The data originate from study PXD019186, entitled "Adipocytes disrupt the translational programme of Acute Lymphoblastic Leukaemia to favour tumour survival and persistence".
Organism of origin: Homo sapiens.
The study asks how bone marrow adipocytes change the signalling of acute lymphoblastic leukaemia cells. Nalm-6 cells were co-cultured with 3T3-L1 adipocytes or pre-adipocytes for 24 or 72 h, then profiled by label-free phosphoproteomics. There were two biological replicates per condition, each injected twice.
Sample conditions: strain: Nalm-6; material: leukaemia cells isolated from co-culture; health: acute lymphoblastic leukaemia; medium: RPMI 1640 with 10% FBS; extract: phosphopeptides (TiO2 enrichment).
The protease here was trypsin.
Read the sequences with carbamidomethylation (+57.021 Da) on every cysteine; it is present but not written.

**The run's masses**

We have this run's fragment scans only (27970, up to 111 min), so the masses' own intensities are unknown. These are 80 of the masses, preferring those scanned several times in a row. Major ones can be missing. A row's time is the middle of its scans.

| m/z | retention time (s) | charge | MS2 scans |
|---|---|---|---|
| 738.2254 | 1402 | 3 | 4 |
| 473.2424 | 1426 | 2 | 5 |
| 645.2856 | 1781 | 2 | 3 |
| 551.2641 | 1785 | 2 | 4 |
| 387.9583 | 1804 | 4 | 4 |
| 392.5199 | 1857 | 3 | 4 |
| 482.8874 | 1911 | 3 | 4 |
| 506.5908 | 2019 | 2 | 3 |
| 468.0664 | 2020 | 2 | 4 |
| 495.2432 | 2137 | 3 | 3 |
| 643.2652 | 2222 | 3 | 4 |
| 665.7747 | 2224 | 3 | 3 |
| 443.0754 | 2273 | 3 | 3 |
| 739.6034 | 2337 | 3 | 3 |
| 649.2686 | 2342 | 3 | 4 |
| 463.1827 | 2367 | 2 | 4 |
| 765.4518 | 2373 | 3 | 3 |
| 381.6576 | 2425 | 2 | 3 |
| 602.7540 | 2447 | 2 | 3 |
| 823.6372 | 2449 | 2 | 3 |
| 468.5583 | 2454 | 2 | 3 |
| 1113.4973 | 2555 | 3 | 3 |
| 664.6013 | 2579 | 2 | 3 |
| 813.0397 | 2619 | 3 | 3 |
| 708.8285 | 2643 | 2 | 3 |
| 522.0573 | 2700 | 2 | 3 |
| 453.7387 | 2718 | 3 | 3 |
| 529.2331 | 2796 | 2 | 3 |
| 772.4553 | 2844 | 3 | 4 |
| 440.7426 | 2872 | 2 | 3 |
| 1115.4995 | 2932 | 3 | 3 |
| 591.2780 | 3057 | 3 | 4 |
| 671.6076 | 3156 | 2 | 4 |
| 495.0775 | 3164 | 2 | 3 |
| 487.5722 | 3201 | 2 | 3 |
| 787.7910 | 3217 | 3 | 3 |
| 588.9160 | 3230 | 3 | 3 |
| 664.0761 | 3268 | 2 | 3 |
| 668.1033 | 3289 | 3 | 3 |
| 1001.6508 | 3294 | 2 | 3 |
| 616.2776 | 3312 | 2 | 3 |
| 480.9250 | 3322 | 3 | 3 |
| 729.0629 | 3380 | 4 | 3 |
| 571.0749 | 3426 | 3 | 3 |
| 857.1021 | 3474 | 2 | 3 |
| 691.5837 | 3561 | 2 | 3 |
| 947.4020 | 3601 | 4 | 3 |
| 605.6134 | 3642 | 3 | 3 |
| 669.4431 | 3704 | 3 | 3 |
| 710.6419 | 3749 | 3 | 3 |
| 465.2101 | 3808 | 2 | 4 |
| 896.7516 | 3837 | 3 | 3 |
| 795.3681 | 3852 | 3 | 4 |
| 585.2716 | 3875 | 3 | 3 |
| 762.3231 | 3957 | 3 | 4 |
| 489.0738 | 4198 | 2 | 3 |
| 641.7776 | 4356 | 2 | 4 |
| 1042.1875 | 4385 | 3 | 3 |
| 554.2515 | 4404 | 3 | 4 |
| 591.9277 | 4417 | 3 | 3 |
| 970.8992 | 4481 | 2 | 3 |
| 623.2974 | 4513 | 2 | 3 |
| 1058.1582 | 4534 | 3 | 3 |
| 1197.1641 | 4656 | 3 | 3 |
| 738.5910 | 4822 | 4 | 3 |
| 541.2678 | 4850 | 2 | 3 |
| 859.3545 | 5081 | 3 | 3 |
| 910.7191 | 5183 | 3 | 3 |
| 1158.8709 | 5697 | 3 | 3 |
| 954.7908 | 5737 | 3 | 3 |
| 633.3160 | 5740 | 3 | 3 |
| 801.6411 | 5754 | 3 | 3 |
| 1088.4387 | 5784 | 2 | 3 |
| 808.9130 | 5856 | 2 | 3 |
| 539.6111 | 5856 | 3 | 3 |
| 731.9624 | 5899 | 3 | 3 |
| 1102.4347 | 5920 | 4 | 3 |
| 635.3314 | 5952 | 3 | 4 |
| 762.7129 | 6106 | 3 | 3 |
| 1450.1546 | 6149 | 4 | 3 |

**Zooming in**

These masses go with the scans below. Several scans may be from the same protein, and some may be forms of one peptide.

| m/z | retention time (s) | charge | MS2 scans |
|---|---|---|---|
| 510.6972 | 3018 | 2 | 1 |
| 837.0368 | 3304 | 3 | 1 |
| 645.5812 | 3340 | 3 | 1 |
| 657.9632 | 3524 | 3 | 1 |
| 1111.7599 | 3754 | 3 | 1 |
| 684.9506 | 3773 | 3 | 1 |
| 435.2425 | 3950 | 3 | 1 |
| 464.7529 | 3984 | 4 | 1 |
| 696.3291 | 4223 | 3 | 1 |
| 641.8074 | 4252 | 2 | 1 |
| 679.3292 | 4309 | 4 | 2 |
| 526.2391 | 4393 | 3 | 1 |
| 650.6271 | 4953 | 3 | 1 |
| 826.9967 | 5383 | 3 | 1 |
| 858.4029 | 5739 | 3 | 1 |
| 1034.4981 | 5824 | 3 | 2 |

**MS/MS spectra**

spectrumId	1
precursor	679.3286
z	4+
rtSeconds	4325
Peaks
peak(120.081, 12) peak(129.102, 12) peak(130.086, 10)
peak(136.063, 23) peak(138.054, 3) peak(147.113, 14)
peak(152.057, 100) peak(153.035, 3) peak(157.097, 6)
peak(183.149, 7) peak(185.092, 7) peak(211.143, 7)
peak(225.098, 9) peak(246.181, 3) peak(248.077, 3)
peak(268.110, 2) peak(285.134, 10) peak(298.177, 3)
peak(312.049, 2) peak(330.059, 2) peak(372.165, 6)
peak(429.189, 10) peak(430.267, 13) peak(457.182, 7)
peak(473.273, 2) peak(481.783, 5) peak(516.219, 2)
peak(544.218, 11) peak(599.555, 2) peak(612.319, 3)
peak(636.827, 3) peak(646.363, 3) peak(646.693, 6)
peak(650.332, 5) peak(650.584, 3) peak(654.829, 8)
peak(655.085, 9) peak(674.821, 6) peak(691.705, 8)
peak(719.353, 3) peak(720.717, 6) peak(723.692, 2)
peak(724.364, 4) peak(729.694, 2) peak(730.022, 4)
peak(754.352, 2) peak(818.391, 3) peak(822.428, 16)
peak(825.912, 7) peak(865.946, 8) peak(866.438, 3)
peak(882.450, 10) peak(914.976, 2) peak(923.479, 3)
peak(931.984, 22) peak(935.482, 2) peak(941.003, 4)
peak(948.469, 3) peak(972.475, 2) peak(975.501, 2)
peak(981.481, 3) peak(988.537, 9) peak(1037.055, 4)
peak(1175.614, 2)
Best candidate: GDFHSPIVLGRPPNTEDRES[Phospho]PSVK
Confidence: likely
Close rivals: GDFHSPIVLGRPPNT[Phospho]EDRESPSVK [unlikely]
Localization is not certain.
Source protein: Myocyte-specific enhancer factor 2A (MEF2A, Q02078)
Interpreted peaks under the best match: 120.081 F immonium; 129.102 y(1)-H2O; 130.086 y(1)-NH3; 147.113 y(1); 246.181 y(2); 298.177 SPI internal; 372.165 FHS internal; 429.189 a(4); 430.267 y(4); 457.182 b(4); 516.219 a(5); 544.218 b(5); 654.829 precursor-H3PO4^4; 655.085 precursor-H3PO4^4 M+1; 674.821 precursor-H2O^4; 719.353 y(13)-H3PO4^2; 724.364 y(19)^3; 754.352 b(7); 825.912 y(15)-H3PO4^2; 882.450 y(16)-H3PO4^2; 931.984 y(17)-H3PO4^2; 972.475 y(17)-NH3^2; 988.537 y(18)-H3PO4^2; 1037.055 y(19)-H3PO4^2

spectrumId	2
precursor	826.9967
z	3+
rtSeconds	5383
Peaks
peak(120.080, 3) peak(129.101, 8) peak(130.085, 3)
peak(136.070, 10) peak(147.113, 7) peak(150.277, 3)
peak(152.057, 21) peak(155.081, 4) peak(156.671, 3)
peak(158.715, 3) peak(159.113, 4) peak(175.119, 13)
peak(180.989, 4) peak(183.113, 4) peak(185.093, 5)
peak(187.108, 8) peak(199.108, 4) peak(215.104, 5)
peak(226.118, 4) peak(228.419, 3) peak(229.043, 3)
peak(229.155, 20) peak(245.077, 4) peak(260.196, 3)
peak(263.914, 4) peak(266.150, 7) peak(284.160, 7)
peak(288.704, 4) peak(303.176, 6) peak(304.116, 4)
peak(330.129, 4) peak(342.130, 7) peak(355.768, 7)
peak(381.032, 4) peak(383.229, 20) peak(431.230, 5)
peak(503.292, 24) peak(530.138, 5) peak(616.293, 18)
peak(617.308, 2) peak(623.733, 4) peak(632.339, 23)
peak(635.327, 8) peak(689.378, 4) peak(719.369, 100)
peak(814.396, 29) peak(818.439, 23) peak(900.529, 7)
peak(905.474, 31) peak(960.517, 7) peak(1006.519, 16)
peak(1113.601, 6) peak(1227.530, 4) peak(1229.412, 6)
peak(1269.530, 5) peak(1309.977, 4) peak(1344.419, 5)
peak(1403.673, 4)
Best candidate: PSVFGNDS[Phospho]DDDDETSVSESLQR
Confidence: confident
Source protein: Nuclear speckle splicing regulatory protein 1 (NSRP1, Q9H0G5)
Interpreted peaks: 120.080 F immonium; 159.113 SV-CO internal; 175.119 y(1); 185.093 b(2); 187.108 SV internal; 245.077 DE internal; 266.150 b(3)-H2O; 284.160 b(3); 303.176 y(2); 304.116 SES internal; 431.230 b(4); 503.292 y(4); 632.339 y(5); 719.369 y(6); 818.439 y(7); 905.474 y(8); 1006.519 y(9); 1229.412 b(11); 1344.419 b(12)

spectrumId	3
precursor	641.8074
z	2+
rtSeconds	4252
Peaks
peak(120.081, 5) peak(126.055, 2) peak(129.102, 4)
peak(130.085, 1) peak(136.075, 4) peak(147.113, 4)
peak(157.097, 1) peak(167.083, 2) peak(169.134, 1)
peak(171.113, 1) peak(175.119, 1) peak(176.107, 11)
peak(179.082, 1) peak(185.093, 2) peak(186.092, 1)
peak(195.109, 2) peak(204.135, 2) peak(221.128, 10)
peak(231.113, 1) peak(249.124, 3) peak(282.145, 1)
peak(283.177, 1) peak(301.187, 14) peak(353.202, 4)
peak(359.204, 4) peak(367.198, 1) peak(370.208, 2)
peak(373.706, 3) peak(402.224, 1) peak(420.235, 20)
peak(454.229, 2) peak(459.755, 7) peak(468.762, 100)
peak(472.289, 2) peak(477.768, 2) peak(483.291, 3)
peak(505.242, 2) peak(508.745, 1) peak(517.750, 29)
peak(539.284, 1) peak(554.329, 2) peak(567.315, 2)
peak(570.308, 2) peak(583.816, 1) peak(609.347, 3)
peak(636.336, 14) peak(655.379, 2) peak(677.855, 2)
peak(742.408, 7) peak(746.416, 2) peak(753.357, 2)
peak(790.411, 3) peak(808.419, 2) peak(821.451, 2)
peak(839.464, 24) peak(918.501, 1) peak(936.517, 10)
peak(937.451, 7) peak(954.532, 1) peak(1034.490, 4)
Best candidate: FTPPSTALS[Phospho]PGK
Confidence: confident
Source protein: Runt-related transcription factor 1 (RUNX1, Q01196)
Interpreted peaks: 120.081 F immonium; 129.102 y(1)-H2O; 130.085 y(1)-NH3; 147.113 y(1); 157.097 PS-CO internal; 167.083 PS-H2O internal; 185.093 PS internal; 204.135 y(2); 221.128 a(2); 231.113 b(2)-H2O; 249.124 b(2); 282.145 PPS internal; 283.177 y(3)-H2O; 301.187 y(3); 370.208 y(4)-H3PO4; 420.235 y(9)-H3PO4^2; 454.229 PPSTA internal; 468.762 y(10)-H3PO4^2; 483.291 y(5)-H3PO4; 508.745 y(10)-H2O^2; 517.750 y(10)^2; 554.329 y(6)-H3PO4; 567.315 PPSTAL internal; 655.379 y(7)-H3PO4; 742.408 y(8)-H3PO4; 753.357 y(7); 839.464 y(9)-H3PO4; 936.517 y(10)-H3PO4; 937.451 y(9); 1034.490 y(10)

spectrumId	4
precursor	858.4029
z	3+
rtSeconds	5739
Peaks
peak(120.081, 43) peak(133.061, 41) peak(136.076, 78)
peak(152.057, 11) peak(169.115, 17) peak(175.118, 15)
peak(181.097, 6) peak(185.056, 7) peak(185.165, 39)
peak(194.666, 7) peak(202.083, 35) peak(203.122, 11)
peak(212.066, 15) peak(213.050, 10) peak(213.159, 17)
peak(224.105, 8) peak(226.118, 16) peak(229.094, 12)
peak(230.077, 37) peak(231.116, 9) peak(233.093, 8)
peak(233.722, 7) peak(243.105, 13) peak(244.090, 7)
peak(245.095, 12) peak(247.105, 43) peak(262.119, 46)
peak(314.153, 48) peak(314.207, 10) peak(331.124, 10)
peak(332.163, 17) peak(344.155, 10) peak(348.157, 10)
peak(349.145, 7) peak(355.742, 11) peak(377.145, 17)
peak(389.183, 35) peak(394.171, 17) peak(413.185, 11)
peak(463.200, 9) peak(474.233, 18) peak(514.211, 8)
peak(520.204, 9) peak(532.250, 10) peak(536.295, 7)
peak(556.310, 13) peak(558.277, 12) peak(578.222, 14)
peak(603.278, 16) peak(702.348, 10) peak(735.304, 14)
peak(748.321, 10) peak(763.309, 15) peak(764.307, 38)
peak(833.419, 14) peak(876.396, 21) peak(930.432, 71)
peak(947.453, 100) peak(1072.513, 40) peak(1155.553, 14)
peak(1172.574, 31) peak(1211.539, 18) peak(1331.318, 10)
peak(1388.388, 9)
Best candidate: VITNQYNNPAGLYSSENISNFNN
Confidence: probable
Source protein: PDZ and LIM domain protein 1 (PDLIM1, O00151)
Interpreted peaks: 120.081 F immonium; 133.061 y(1); 136.076 Y immonium; 185.165 a(2); 202.083 SN internal; 213.159 b(2); 226.118 PAG internal; 229.094 y(2)-H2O; 230.077 y(2)-NH3; 247.105 y(2); 262.119 NF internal; 314.207 b(3); 331.124 SEN internal; 344.155 TNQ internal; 377.145 y(3)-NH3; 394.171 y(3); 556.310 b(5); 578.222 y(5)-NH3; 702.348 b(6)-NH3; 833.419 b(7); 930.432 b(8)-NH3; 947.453 b(8); 1155.553 b(11)-NH3; 1172.574 b(11)

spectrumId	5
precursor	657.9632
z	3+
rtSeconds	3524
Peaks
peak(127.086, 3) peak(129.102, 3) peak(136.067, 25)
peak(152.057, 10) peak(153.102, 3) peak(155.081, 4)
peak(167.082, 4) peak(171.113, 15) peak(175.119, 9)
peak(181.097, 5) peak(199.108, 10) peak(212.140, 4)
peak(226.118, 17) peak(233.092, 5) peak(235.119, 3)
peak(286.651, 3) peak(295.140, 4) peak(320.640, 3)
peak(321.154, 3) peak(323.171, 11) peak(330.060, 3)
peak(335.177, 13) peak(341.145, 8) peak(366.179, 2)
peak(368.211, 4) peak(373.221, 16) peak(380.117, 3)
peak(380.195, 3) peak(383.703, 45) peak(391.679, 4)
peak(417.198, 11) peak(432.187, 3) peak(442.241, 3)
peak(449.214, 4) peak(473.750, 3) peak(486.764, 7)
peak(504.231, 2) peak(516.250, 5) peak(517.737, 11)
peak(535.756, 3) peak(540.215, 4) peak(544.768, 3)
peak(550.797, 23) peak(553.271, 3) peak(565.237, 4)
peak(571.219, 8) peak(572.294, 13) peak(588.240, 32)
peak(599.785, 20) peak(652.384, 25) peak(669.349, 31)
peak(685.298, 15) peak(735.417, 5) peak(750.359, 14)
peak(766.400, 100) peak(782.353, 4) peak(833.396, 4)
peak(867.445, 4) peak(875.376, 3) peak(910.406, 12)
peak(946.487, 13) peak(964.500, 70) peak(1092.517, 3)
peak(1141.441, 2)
Best candidate: YS[Phospho]PSNGPPQPTPPPHYR
Confidence: probable
Close rivals: YSPS[Phospho]NGPPQPTPPPHYR [unlikely]
Localization is not certain.
Source protein: Protein CBFA2T3 (CBFA2T3, O75081)
Interpreted peaks under the best match: 127.086 GP-CO internal; 155.081 GP internal; 171.113 PT-CO internal; 175.119 y(1); 181.097 PT-H2O internal; 199.108 PT internal; 226.118 PQ internal; 233.092 b(2)-H3PO4; 235.119 PH internal; 286.651 y(4)^2; 321.154 y(2)-NH3; 323.171 PPQ internal; 335.177 y(5)^2; 366.179 NGPP internal; 380.195 GPPQ internal; 383.703 y(6)^2; 473.750 y(8)-H2O^2; 572.294 y(4); 588.240 b(6)-H3PO4; 669.349 y(5); 685.298 b(7)-H3PO4; 766.400 y(6); 782.353 b(8)-H3PO4; 867.445 y(7); 910.406 b(9)-H3PO4; 946.487 y(8)-H2O; 964.500 y(8)

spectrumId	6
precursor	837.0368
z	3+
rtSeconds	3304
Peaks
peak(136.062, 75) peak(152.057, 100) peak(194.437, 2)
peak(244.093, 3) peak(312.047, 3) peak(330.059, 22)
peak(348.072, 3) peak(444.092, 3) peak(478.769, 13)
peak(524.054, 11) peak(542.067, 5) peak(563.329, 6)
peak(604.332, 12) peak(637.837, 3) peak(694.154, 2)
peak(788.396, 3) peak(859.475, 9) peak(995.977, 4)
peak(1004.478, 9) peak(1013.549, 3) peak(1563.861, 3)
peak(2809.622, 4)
Best candidate: SSSAASS[Phospho]DDEREPPGPPGAAPPPPR
Confidence: possible
Close rivals: SSSAAS[Phospho]SDDEREPPGPPGAAPPPPR [possible]
Localization is not certain.
Source protein: PiggyBac transposable element-derived protein 5 (PGBD5, Q8N414)
Interpreted peaks under the best match: 244.093 b(3)-H2O; 478.769 y(10)^2; 563.329 y(5); 604.332 y(13)^2; 859.475 y(9); 1004.478 y(20)-H3PO4^2; 1013.549 y(11)

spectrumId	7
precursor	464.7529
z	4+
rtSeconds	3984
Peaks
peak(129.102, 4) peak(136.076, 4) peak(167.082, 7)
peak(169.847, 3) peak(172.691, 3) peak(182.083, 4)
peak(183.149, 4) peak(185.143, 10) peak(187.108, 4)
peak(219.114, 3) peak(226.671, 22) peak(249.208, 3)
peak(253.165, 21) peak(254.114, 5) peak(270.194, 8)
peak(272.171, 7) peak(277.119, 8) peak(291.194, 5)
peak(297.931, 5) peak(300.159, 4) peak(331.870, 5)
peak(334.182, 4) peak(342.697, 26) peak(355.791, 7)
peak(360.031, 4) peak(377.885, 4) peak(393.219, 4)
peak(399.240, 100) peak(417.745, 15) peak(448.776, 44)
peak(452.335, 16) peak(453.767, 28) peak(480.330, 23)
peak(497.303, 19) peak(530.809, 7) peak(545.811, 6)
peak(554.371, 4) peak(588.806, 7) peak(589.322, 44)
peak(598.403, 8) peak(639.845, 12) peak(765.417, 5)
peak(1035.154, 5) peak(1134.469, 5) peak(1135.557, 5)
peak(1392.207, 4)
Best candidate: LREARAPASVLPAAT[Phospho]PR
Confidence: possible
Close rivals: LREARAPAS[Phospho]VLPAATPR [unlikely]
Localization is not certain.
Source protein: cAMP-dependent protein kinase type II-alpha regulatory subunit (PRKAR2A, P13861), if the peptide is right
Interpreted peaks under the best match: 253.165 b(2)-NH3; 270.194 b(2); 272.171 y(2); 399.240 b(3)

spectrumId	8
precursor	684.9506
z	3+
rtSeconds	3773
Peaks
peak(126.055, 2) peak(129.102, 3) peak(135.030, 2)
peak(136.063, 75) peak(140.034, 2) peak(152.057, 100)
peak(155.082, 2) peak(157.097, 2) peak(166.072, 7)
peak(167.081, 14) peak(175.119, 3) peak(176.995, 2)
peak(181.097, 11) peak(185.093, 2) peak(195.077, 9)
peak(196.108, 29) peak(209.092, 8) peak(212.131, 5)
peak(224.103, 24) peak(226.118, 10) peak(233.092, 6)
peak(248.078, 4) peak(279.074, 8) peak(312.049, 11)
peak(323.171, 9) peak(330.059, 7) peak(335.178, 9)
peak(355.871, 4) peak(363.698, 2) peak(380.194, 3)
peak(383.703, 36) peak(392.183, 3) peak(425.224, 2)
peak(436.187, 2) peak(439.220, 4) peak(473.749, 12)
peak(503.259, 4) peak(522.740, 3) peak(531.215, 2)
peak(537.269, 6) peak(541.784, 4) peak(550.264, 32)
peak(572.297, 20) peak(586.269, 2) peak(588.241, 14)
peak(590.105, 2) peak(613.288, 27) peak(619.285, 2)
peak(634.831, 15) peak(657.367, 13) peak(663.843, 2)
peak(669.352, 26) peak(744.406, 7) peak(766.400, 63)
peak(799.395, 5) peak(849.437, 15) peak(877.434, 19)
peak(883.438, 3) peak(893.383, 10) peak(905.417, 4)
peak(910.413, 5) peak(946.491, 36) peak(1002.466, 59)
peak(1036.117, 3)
Best candidate: YS[Phospho]PSNGPPQPT[Phospho]PPPHYR with an M+1 precursor
Confidence: probable
Close rivals: YSPS[Phospho]NGPPQPT[Phospho]PPPHYR with an M+1 precursor [unlikely]
Localization is not certain.
Source protein: Protein CBFA2T3 (CBFA2T3, O75081)
Interpreted peaks under the best match: 175.119 y(1); 233.092 b(2)-H3PO4; 323.171 PPQ internal; 335.178 y(5)^2; 380.194 GPPQ internal; 383.703 y(6)^2; 425.224 y(7)-H3PO4^2; 473.749 y(8)-H3PO4^2; 522.740 y(8)^2; 531.215 b(5)-H3PO4; 550.264 PSNGPP internal; 572.297 y(4); 588.241 b(6)-H3PO4; 634.831 y(11)-H3PO4^2; 669.352 y(5); 766.400 y(6); 849.437 y(7)-H3PO4; 910.413 b(9)-H3PO4; 946.491 y(8)-H3PO4

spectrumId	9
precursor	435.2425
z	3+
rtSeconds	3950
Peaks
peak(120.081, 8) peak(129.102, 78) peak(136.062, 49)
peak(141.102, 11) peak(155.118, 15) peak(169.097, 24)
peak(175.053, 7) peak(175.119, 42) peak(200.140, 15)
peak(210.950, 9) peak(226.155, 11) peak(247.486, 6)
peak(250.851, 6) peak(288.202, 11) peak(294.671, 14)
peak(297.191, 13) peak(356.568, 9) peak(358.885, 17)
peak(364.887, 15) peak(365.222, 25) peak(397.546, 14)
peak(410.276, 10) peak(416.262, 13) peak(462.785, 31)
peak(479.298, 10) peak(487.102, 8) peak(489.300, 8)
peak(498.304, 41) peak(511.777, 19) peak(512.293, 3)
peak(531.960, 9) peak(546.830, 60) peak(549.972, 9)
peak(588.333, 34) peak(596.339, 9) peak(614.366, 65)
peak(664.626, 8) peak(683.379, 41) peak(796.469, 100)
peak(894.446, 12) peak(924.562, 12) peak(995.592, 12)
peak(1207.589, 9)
Best candidate: IPAKLS[Phospho]PTQLR
Confidence: confident
Source protein: Protein timeless homolog (TIMELESS, Q9UNS1)
Interpreted peaks: 141.102 PA-CO internal; 169.097 PA internal; 175.119 y(1); 200.140 AK internal; 288.202 y(2); 297.191 PAK internal; 397.546 y(10)^3; 410.276 b(4); 416.262 y(3); 462.785 y(8)-H3PO4^2; 498.304 y(9)-H3PO4^2; 511.777 y(8)^2; 546.830 y(10)-H3PO4^2; 614.366 y(5); 683.379 y(6)-H3PO4; 796.469 y(7)-H3PO4; 894.446 y(7); 924.562 y(8)-H3PO4; 995.592 y(9)-H3PO4

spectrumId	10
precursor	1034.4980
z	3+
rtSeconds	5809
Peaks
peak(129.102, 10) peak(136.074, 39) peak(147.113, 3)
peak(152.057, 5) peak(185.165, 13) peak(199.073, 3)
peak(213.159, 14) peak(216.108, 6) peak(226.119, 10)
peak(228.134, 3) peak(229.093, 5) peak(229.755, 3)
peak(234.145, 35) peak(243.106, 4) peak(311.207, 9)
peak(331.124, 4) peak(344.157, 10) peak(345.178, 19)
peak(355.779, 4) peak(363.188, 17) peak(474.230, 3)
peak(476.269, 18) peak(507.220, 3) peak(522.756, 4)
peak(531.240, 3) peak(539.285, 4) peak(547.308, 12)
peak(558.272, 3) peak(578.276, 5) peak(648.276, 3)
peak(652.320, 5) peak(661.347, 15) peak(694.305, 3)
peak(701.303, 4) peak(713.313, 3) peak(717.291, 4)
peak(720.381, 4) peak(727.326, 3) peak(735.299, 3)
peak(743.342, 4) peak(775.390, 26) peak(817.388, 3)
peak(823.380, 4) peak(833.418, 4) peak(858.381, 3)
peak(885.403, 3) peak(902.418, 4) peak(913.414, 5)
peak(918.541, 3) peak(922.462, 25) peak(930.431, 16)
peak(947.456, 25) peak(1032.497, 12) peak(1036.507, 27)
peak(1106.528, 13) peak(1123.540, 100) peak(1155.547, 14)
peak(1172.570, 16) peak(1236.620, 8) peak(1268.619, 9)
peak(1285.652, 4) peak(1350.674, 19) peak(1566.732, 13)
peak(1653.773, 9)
Against scan 4, this peptide measures about 528.29 Da heavier. Shared peaks include that scan's b(2), b(7), b(8) and b(11). Shifted by that mass: that scan's y(1) to 661.347 (y(6) here), y(2) to 775.390 (y(7) here), y(3) to 922.462 (y(8) here).
Best candidate: VITNQYNNPAGLYSSENISNFNNALESK
Confidence: confident
Source protein: PDZ and LIM domain protein 1 (PDLIM1, O00151)
Interpreted peaks: 129.102 y(1)-H2O; 136.074 Y immonium; 147.113 y(1); 185.165 a(2); 213.159 b(2); 226.119 PAG internal; 228.134 NI internal; 229.093 NN internal; 234.145 y(2); 243.106 NQ internal; 331.124 SEN internal; 344.157 TNQ internal; 345.178 y(3)-H2O; 363.188 y(3); 476.269 y(4); 507.220 TNQY internal; 539.285 b(5)-NH3; 547.308 y(5); 661.347 y(6); 775.390 y(7); 833.418 b(7); 922.462 y(8); 930.431 b(8)-NH3; 947.456 b(8); 1036.507 y(9); 1123.540 y(10); 1155.547 b(11)-NH3; 1172.570 b(11); 1236.620 y(11); 1268.619 b(12)-NH3; 1285.652 b(12); 1350.674 y(12); 1566.732 y(14); 1653.773 y(15)

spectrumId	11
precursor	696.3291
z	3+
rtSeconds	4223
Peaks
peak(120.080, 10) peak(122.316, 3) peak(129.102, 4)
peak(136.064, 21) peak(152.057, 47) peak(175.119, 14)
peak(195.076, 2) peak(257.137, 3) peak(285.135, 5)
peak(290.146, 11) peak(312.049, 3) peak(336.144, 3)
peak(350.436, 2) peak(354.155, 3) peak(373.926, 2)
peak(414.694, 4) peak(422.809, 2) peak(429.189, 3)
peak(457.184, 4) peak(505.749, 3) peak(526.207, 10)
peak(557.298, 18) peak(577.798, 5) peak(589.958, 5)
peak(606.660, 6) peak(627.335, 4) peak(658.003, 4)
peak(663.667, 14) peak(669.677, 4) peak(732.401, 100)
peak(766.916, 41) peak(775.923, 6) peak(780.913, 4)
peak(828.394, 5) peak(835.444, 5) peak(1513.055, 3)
Best candidate: GDFHS[Phospho]PIVLGRPPNTEDR
Confidence: probable
Source protein: Myocyte-specific enhancer factor 2A (MEF2A, Q02078)
Interpreted peaks: 120.080 F immonium; 175.119 y(1); 285.135 FH internal; 290.146 y(2); 414.694 y(7)^2; 429.189 a(4); 457.184 b(4); 526.207 b(5)-H3PO4; 577.798 y(10)^2; 589.958 y(15)^3; 627.335 y(11)^2; 663.667 precursor-H3PO4^3; 732.401 y(13)^2; 766.916 y(14)-H3PO4^2; 828.394 y(7); 835.444 y(15)-H3PO4^2

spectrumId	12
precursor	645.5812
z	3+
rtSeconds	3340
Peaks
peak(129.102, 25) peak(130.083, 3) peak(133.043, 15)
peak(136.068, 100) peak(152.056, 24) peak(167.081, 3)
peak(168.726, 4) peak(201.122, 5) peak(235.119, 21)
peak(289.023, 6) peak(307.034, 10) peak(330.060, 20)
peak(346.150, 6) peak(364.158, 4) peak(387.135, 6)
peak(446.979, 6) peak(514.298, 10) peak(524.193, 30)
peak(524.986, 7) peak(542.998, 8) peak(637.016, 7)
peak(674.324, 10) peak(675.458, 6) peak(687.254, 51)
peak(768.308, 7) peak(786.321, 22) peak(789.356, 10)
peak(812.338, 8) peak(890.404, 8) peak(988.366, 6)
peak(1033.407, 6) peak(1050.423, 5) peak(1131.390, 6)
Best candidate: HPECYVCTDCGT[Phospho]NLK with an M+1 precursor
Confidence: probable
Source protein: PDZ and LIM domain protein 1 (PDLIM1, O00151)
Interpreted peaks: 129.102 y(1)-H2O; 133.043 C(cam) immonium; 235.119 b(2); 346.150 b(3)-H2O; 364.158 b(3); 387.135 PEC internal; 514.298 y(5)-H3PO4; 524.193 b(4); 674.324 y(6)-H3PO4; 687.254 b(5); 768.308 b(6)-H2O; 786.321 b(6); 789.356 y(7)-H3PO4; 890.404 y(8)-H3PO4; 988.366 y(8); 1050.423 y(9)-H3PO4; 1131.390 y(9)-NH3

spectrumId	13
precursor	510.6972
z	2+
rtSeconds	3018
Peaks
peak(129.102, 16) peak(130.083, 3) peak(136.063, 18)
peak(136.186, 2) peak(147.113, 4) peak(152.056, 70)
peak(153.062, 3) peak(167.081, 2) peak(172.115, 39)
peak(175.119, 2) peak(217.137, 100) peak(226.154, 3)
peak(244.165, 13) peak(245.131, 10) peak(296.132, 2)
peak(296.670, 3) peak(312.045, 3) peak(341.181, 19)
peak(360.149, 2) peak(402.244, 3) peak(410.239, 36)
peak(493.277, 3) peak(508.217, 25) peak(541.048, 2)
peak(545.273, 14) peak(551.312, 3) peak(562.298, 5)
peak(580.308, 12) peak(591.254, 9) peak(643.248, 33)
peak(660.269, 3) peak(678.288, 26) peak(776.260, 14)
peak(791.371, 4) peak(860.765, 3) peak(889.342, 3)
Best candidate: MIST[Phospho]PS[Phospho]PK
Confidence: probable
Close rivals: MIS[Phospho]TPS[Phospho]PK [unlikely]
Localization is not certain.
Source protein: Nuclear cap-binding protein subunit 3 (NCBP3, Q53F19)
Interpreted peaks under the best match: 129.102 y(1)-H2O; 147.113 y(1); 217.137 a(2); 226.154 y(2)-H2O; 244.165 y(2); 245.131 b(2); 296.132 y(5)-H3PO4^2; 410.239 y(4)-H3PO4; 508.217 y(4); 591.254 y(5)-H3PO4; 678.288 y(6)-H3PO4; 776.260 y(6); 791.371 y(7)-H3PO4; 889.342 y(7)

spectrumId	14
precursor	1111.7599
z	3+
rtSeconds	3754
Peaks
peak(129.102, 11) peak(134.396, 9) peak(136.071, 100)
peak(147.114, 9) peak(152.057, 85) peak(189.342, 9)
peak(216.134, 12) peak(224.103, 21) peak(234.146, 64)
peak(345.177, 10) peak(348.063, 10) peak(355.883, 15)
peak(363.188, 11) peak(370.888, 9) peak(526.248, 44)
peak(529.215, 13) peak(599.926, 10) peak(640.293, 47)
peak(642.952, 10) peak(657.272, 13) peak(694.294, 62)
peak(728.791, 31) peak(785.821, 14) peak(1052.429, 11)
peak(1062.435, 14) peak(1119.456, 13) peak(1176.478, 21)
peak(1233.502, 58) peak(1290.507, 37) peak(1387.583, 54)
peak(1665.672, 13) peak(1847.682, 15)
Best candidate: GYNHGQGSYSYSNSYNS[Phospho]PGGGGGSDYNYESK
Confidence: likely
Close rivals: GYNHGQGS[Phospho]YSYSNSYNSPGGGGGSDYNYESK [unlikely]; GYNHGQGSYS[Phospho]YSNSYNSPGGGGGSDYNYESK [unlikely]
Localization is not certain.
Source protein: Interleukin enhancer-binding factor 3 (ILF3, Q12906)
Interpreted peaks under the best match: 129.102 y(1)-H2O; 147.114 y(1); 216.134 y(2)-H2O; 234.146 y(2); 345.177 y(3)-H2O; 363.188 y(3); 526.248 y(4); 529.215 b(5); 640.293 y(5); 657.272 b(6); 694.294 y(14)^2; 728.791 y(15)-H3PO4^2; 785.821 y(16)-H3PO4^2; 1062.435 y(9); 1119.456 y(10); 1176.478 y(11); 1233.502 y(12); 1290.507 y(13); 1387.583 y(14); 1665.672 b(15)

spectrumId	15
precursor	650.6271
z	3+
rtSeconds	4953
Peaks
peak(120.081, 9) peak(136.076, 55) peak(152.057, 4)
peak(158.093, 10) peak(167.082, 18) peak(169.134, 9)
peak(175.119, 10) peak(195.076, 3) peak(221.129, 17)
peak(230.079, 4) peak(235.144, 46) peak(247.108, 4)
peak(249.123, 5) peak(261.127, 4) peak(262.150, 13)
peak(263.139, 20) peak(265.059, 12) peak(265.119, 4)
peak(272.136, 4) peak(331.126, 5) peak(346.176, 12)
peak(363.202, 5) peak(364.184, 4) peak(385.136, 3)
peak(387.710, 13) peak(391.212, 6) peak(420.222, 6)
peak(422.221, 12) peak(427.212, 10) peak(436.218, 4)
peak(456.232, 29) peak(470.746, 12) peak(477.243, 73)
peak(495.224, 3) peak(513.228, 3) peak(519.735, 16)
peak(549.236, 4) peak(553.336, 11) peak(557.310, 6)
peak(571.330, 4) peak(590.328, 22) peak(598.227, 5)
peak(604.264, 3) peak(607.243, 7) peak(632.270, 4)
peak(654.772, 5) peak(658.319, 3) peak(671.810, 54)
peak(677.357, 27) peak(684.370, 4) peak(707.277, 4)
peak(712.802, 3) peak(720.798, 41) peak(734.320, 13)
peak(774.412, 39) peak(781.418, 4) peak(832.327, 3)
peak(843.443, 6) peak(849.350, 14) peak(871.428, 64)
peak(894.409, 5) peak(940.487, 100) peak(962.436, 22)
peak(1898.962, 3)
Best candidate: VYTFTDNAPS[Phospho]PSIGSASR
Confidence: confident
Source protein: Zinc finger protein 608 (ZNF608, Q9ULD9)
Interpreted peaks: 120.081 F immonium; 136.076 Y immonium; 158.093 y(1)-NH3; 175.119 y(1); 221.129 TF-CO internal; 230.079 DN internal; 235.144 a(2); 247.108 YT-H2O internal; 249.123 TF internal; 262.150 y(2); 263.139 b(2); 265.059 PS[Phospho] internal; 265.119 YT internal; 331.126 TDN internal; 346.176 b(3)-H2O; 364.184 b(3); 387.710 y(8)^2; 420.222 y(4); 422.221 y(9)-H3PO4^2; 470.746 y(10)-H3PO4^2; 477.243 y(5); 519.735 y(10)^2; 590.328 y(6); 677.357 y(7); 774.412 y(8); 843.443 y(9)-H3PO4; 894.409 b(8)-H2O; 940.487 y(10)-H3PO4

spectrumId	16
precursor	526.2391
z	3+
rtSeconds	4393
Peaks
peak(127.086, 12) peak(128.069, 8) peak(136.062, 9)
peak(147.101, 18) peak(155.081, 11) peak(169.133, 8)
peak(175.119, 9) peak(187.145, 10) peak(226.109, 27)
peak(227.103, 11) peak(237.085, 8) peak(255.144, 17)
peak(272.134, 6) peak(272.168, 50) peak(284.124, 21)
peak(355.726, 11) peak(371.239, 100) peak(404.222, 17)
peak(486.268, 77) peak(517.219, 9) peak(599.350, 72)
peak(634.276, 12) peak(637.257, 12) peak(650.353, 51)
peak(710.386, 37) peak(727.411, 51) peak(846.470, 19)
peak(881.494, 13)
Best candidate: SS[Phospho]SAGPEGPQLDVPR
Confidence: unlikely
Close rivals: S[Phospho]SSAGPEGPQLDVPR [unlikely]; SSS[Phospho]AGPEGPQLDVPR [unlikely]
Localization is not certain.
Source protein: Protein CBFA2T3 (CBFA2T3, O75081)
Interpreted peaks under the best match: 127.086 GP-CO internal; 155.081 GP internal; 175.119 y(1); 227.103 PE internal; 255.144 y(2)-NH3; 272.168 y(2); 284.124 GPE internal; 371.239 y(3); 404.222 y(7)-NH3^2; 486.268 y(4); 599.350 y(5); 650.353 PQLDVP internal; 710.386 y(6)-NH3; 727.411 y(6); 881.494 y(8)

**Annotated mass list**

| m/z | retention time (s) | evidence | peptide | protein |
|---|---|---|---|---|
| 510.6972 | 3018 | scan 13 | MIST[Phospho]PS[Phospho]PK (site uncertain) | NCBP3 |
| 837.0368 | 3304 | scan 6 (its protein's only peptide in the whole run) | SSSAASS[Phospho]DDEREPPGPPGAAPPPPR (site uncertain) | PGBD5 (rests on one peptide) |
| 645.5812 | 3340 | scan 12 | HPECYVCTDCGT[Phospho]NLK with an M+1 precursor | PDLIM1 |
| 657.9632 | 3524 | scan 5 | YS[Phospho]PSNGPPQPTPPPHYR (site uncertain) | CBFA2T3 |
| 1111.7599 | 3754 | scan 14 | GYNHGQGSYSYSNSYNS[Phospho]PGGGGGSDYNYESK (site uncertain) | ILF3 |
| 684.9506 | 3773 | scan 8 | YS[Phospho]PSNGPPQPT[Phospho]PPPHYR with an M+1 precursor (site uncertain) | CBFA2T3 |
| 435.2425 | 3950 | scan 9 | IPAKLS[Phospho]PTQLR | TIMELESS |
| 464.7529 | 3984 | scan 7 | LREARAPASVLPAAT[Phospho]PR (only a guess) | PRKAR2A, if the peptide is right |
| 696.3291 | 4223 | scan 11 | GDFHS[Phospho]PIVLGRPPNTEDR | MEF2A |
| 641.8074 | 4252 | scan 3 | FTPPSTALS[Phospho]PGK | RUNX1 |
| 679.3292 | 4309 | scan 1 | GDFHSPIVLGRPPNTEDRES[Phospho]PSVK (site uncertain) | MEF2A |
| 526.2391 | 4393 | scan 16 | SS[Phospho]SAGPEGPQLDVPR (site uncertain) | CBFA2T3 |
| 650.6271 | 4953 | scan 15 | VYTFTDNAPS[Phospho]PSIGSASR | ZNF608 |
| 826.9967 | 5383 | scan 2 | PSVFGNDS[Phospho]DDDDETSVSESLQR | NSRP1 |
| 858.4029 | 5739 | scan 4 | VITNQYNNPAGLYSSENISNFNN | PDLIM1 |
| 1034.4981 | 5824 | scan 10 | VITNQYNNPAGLYSSENISNFNNALESK | PDLIM1 |

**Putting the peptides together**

- Scans 1 and 11: 2 peptides of Myocyte-specific enhancer factor 2A (MEF2A, Q02078). These scans cover residues 475-498 of its 507 residues.
- Scans 4, 10 and 12: 3 peptides of PDZ and LIM domain protein 1 (PDLIM1, O00151). These scans cover residues 139-166 and 280-294 of its 329 residues.
- Scans 5, 8 and 16: 2 peptides of Protein CBFA2T3 (CBFA2T3, O75081). These scans cover residues 327-343 and 457-471 of its 653 residues.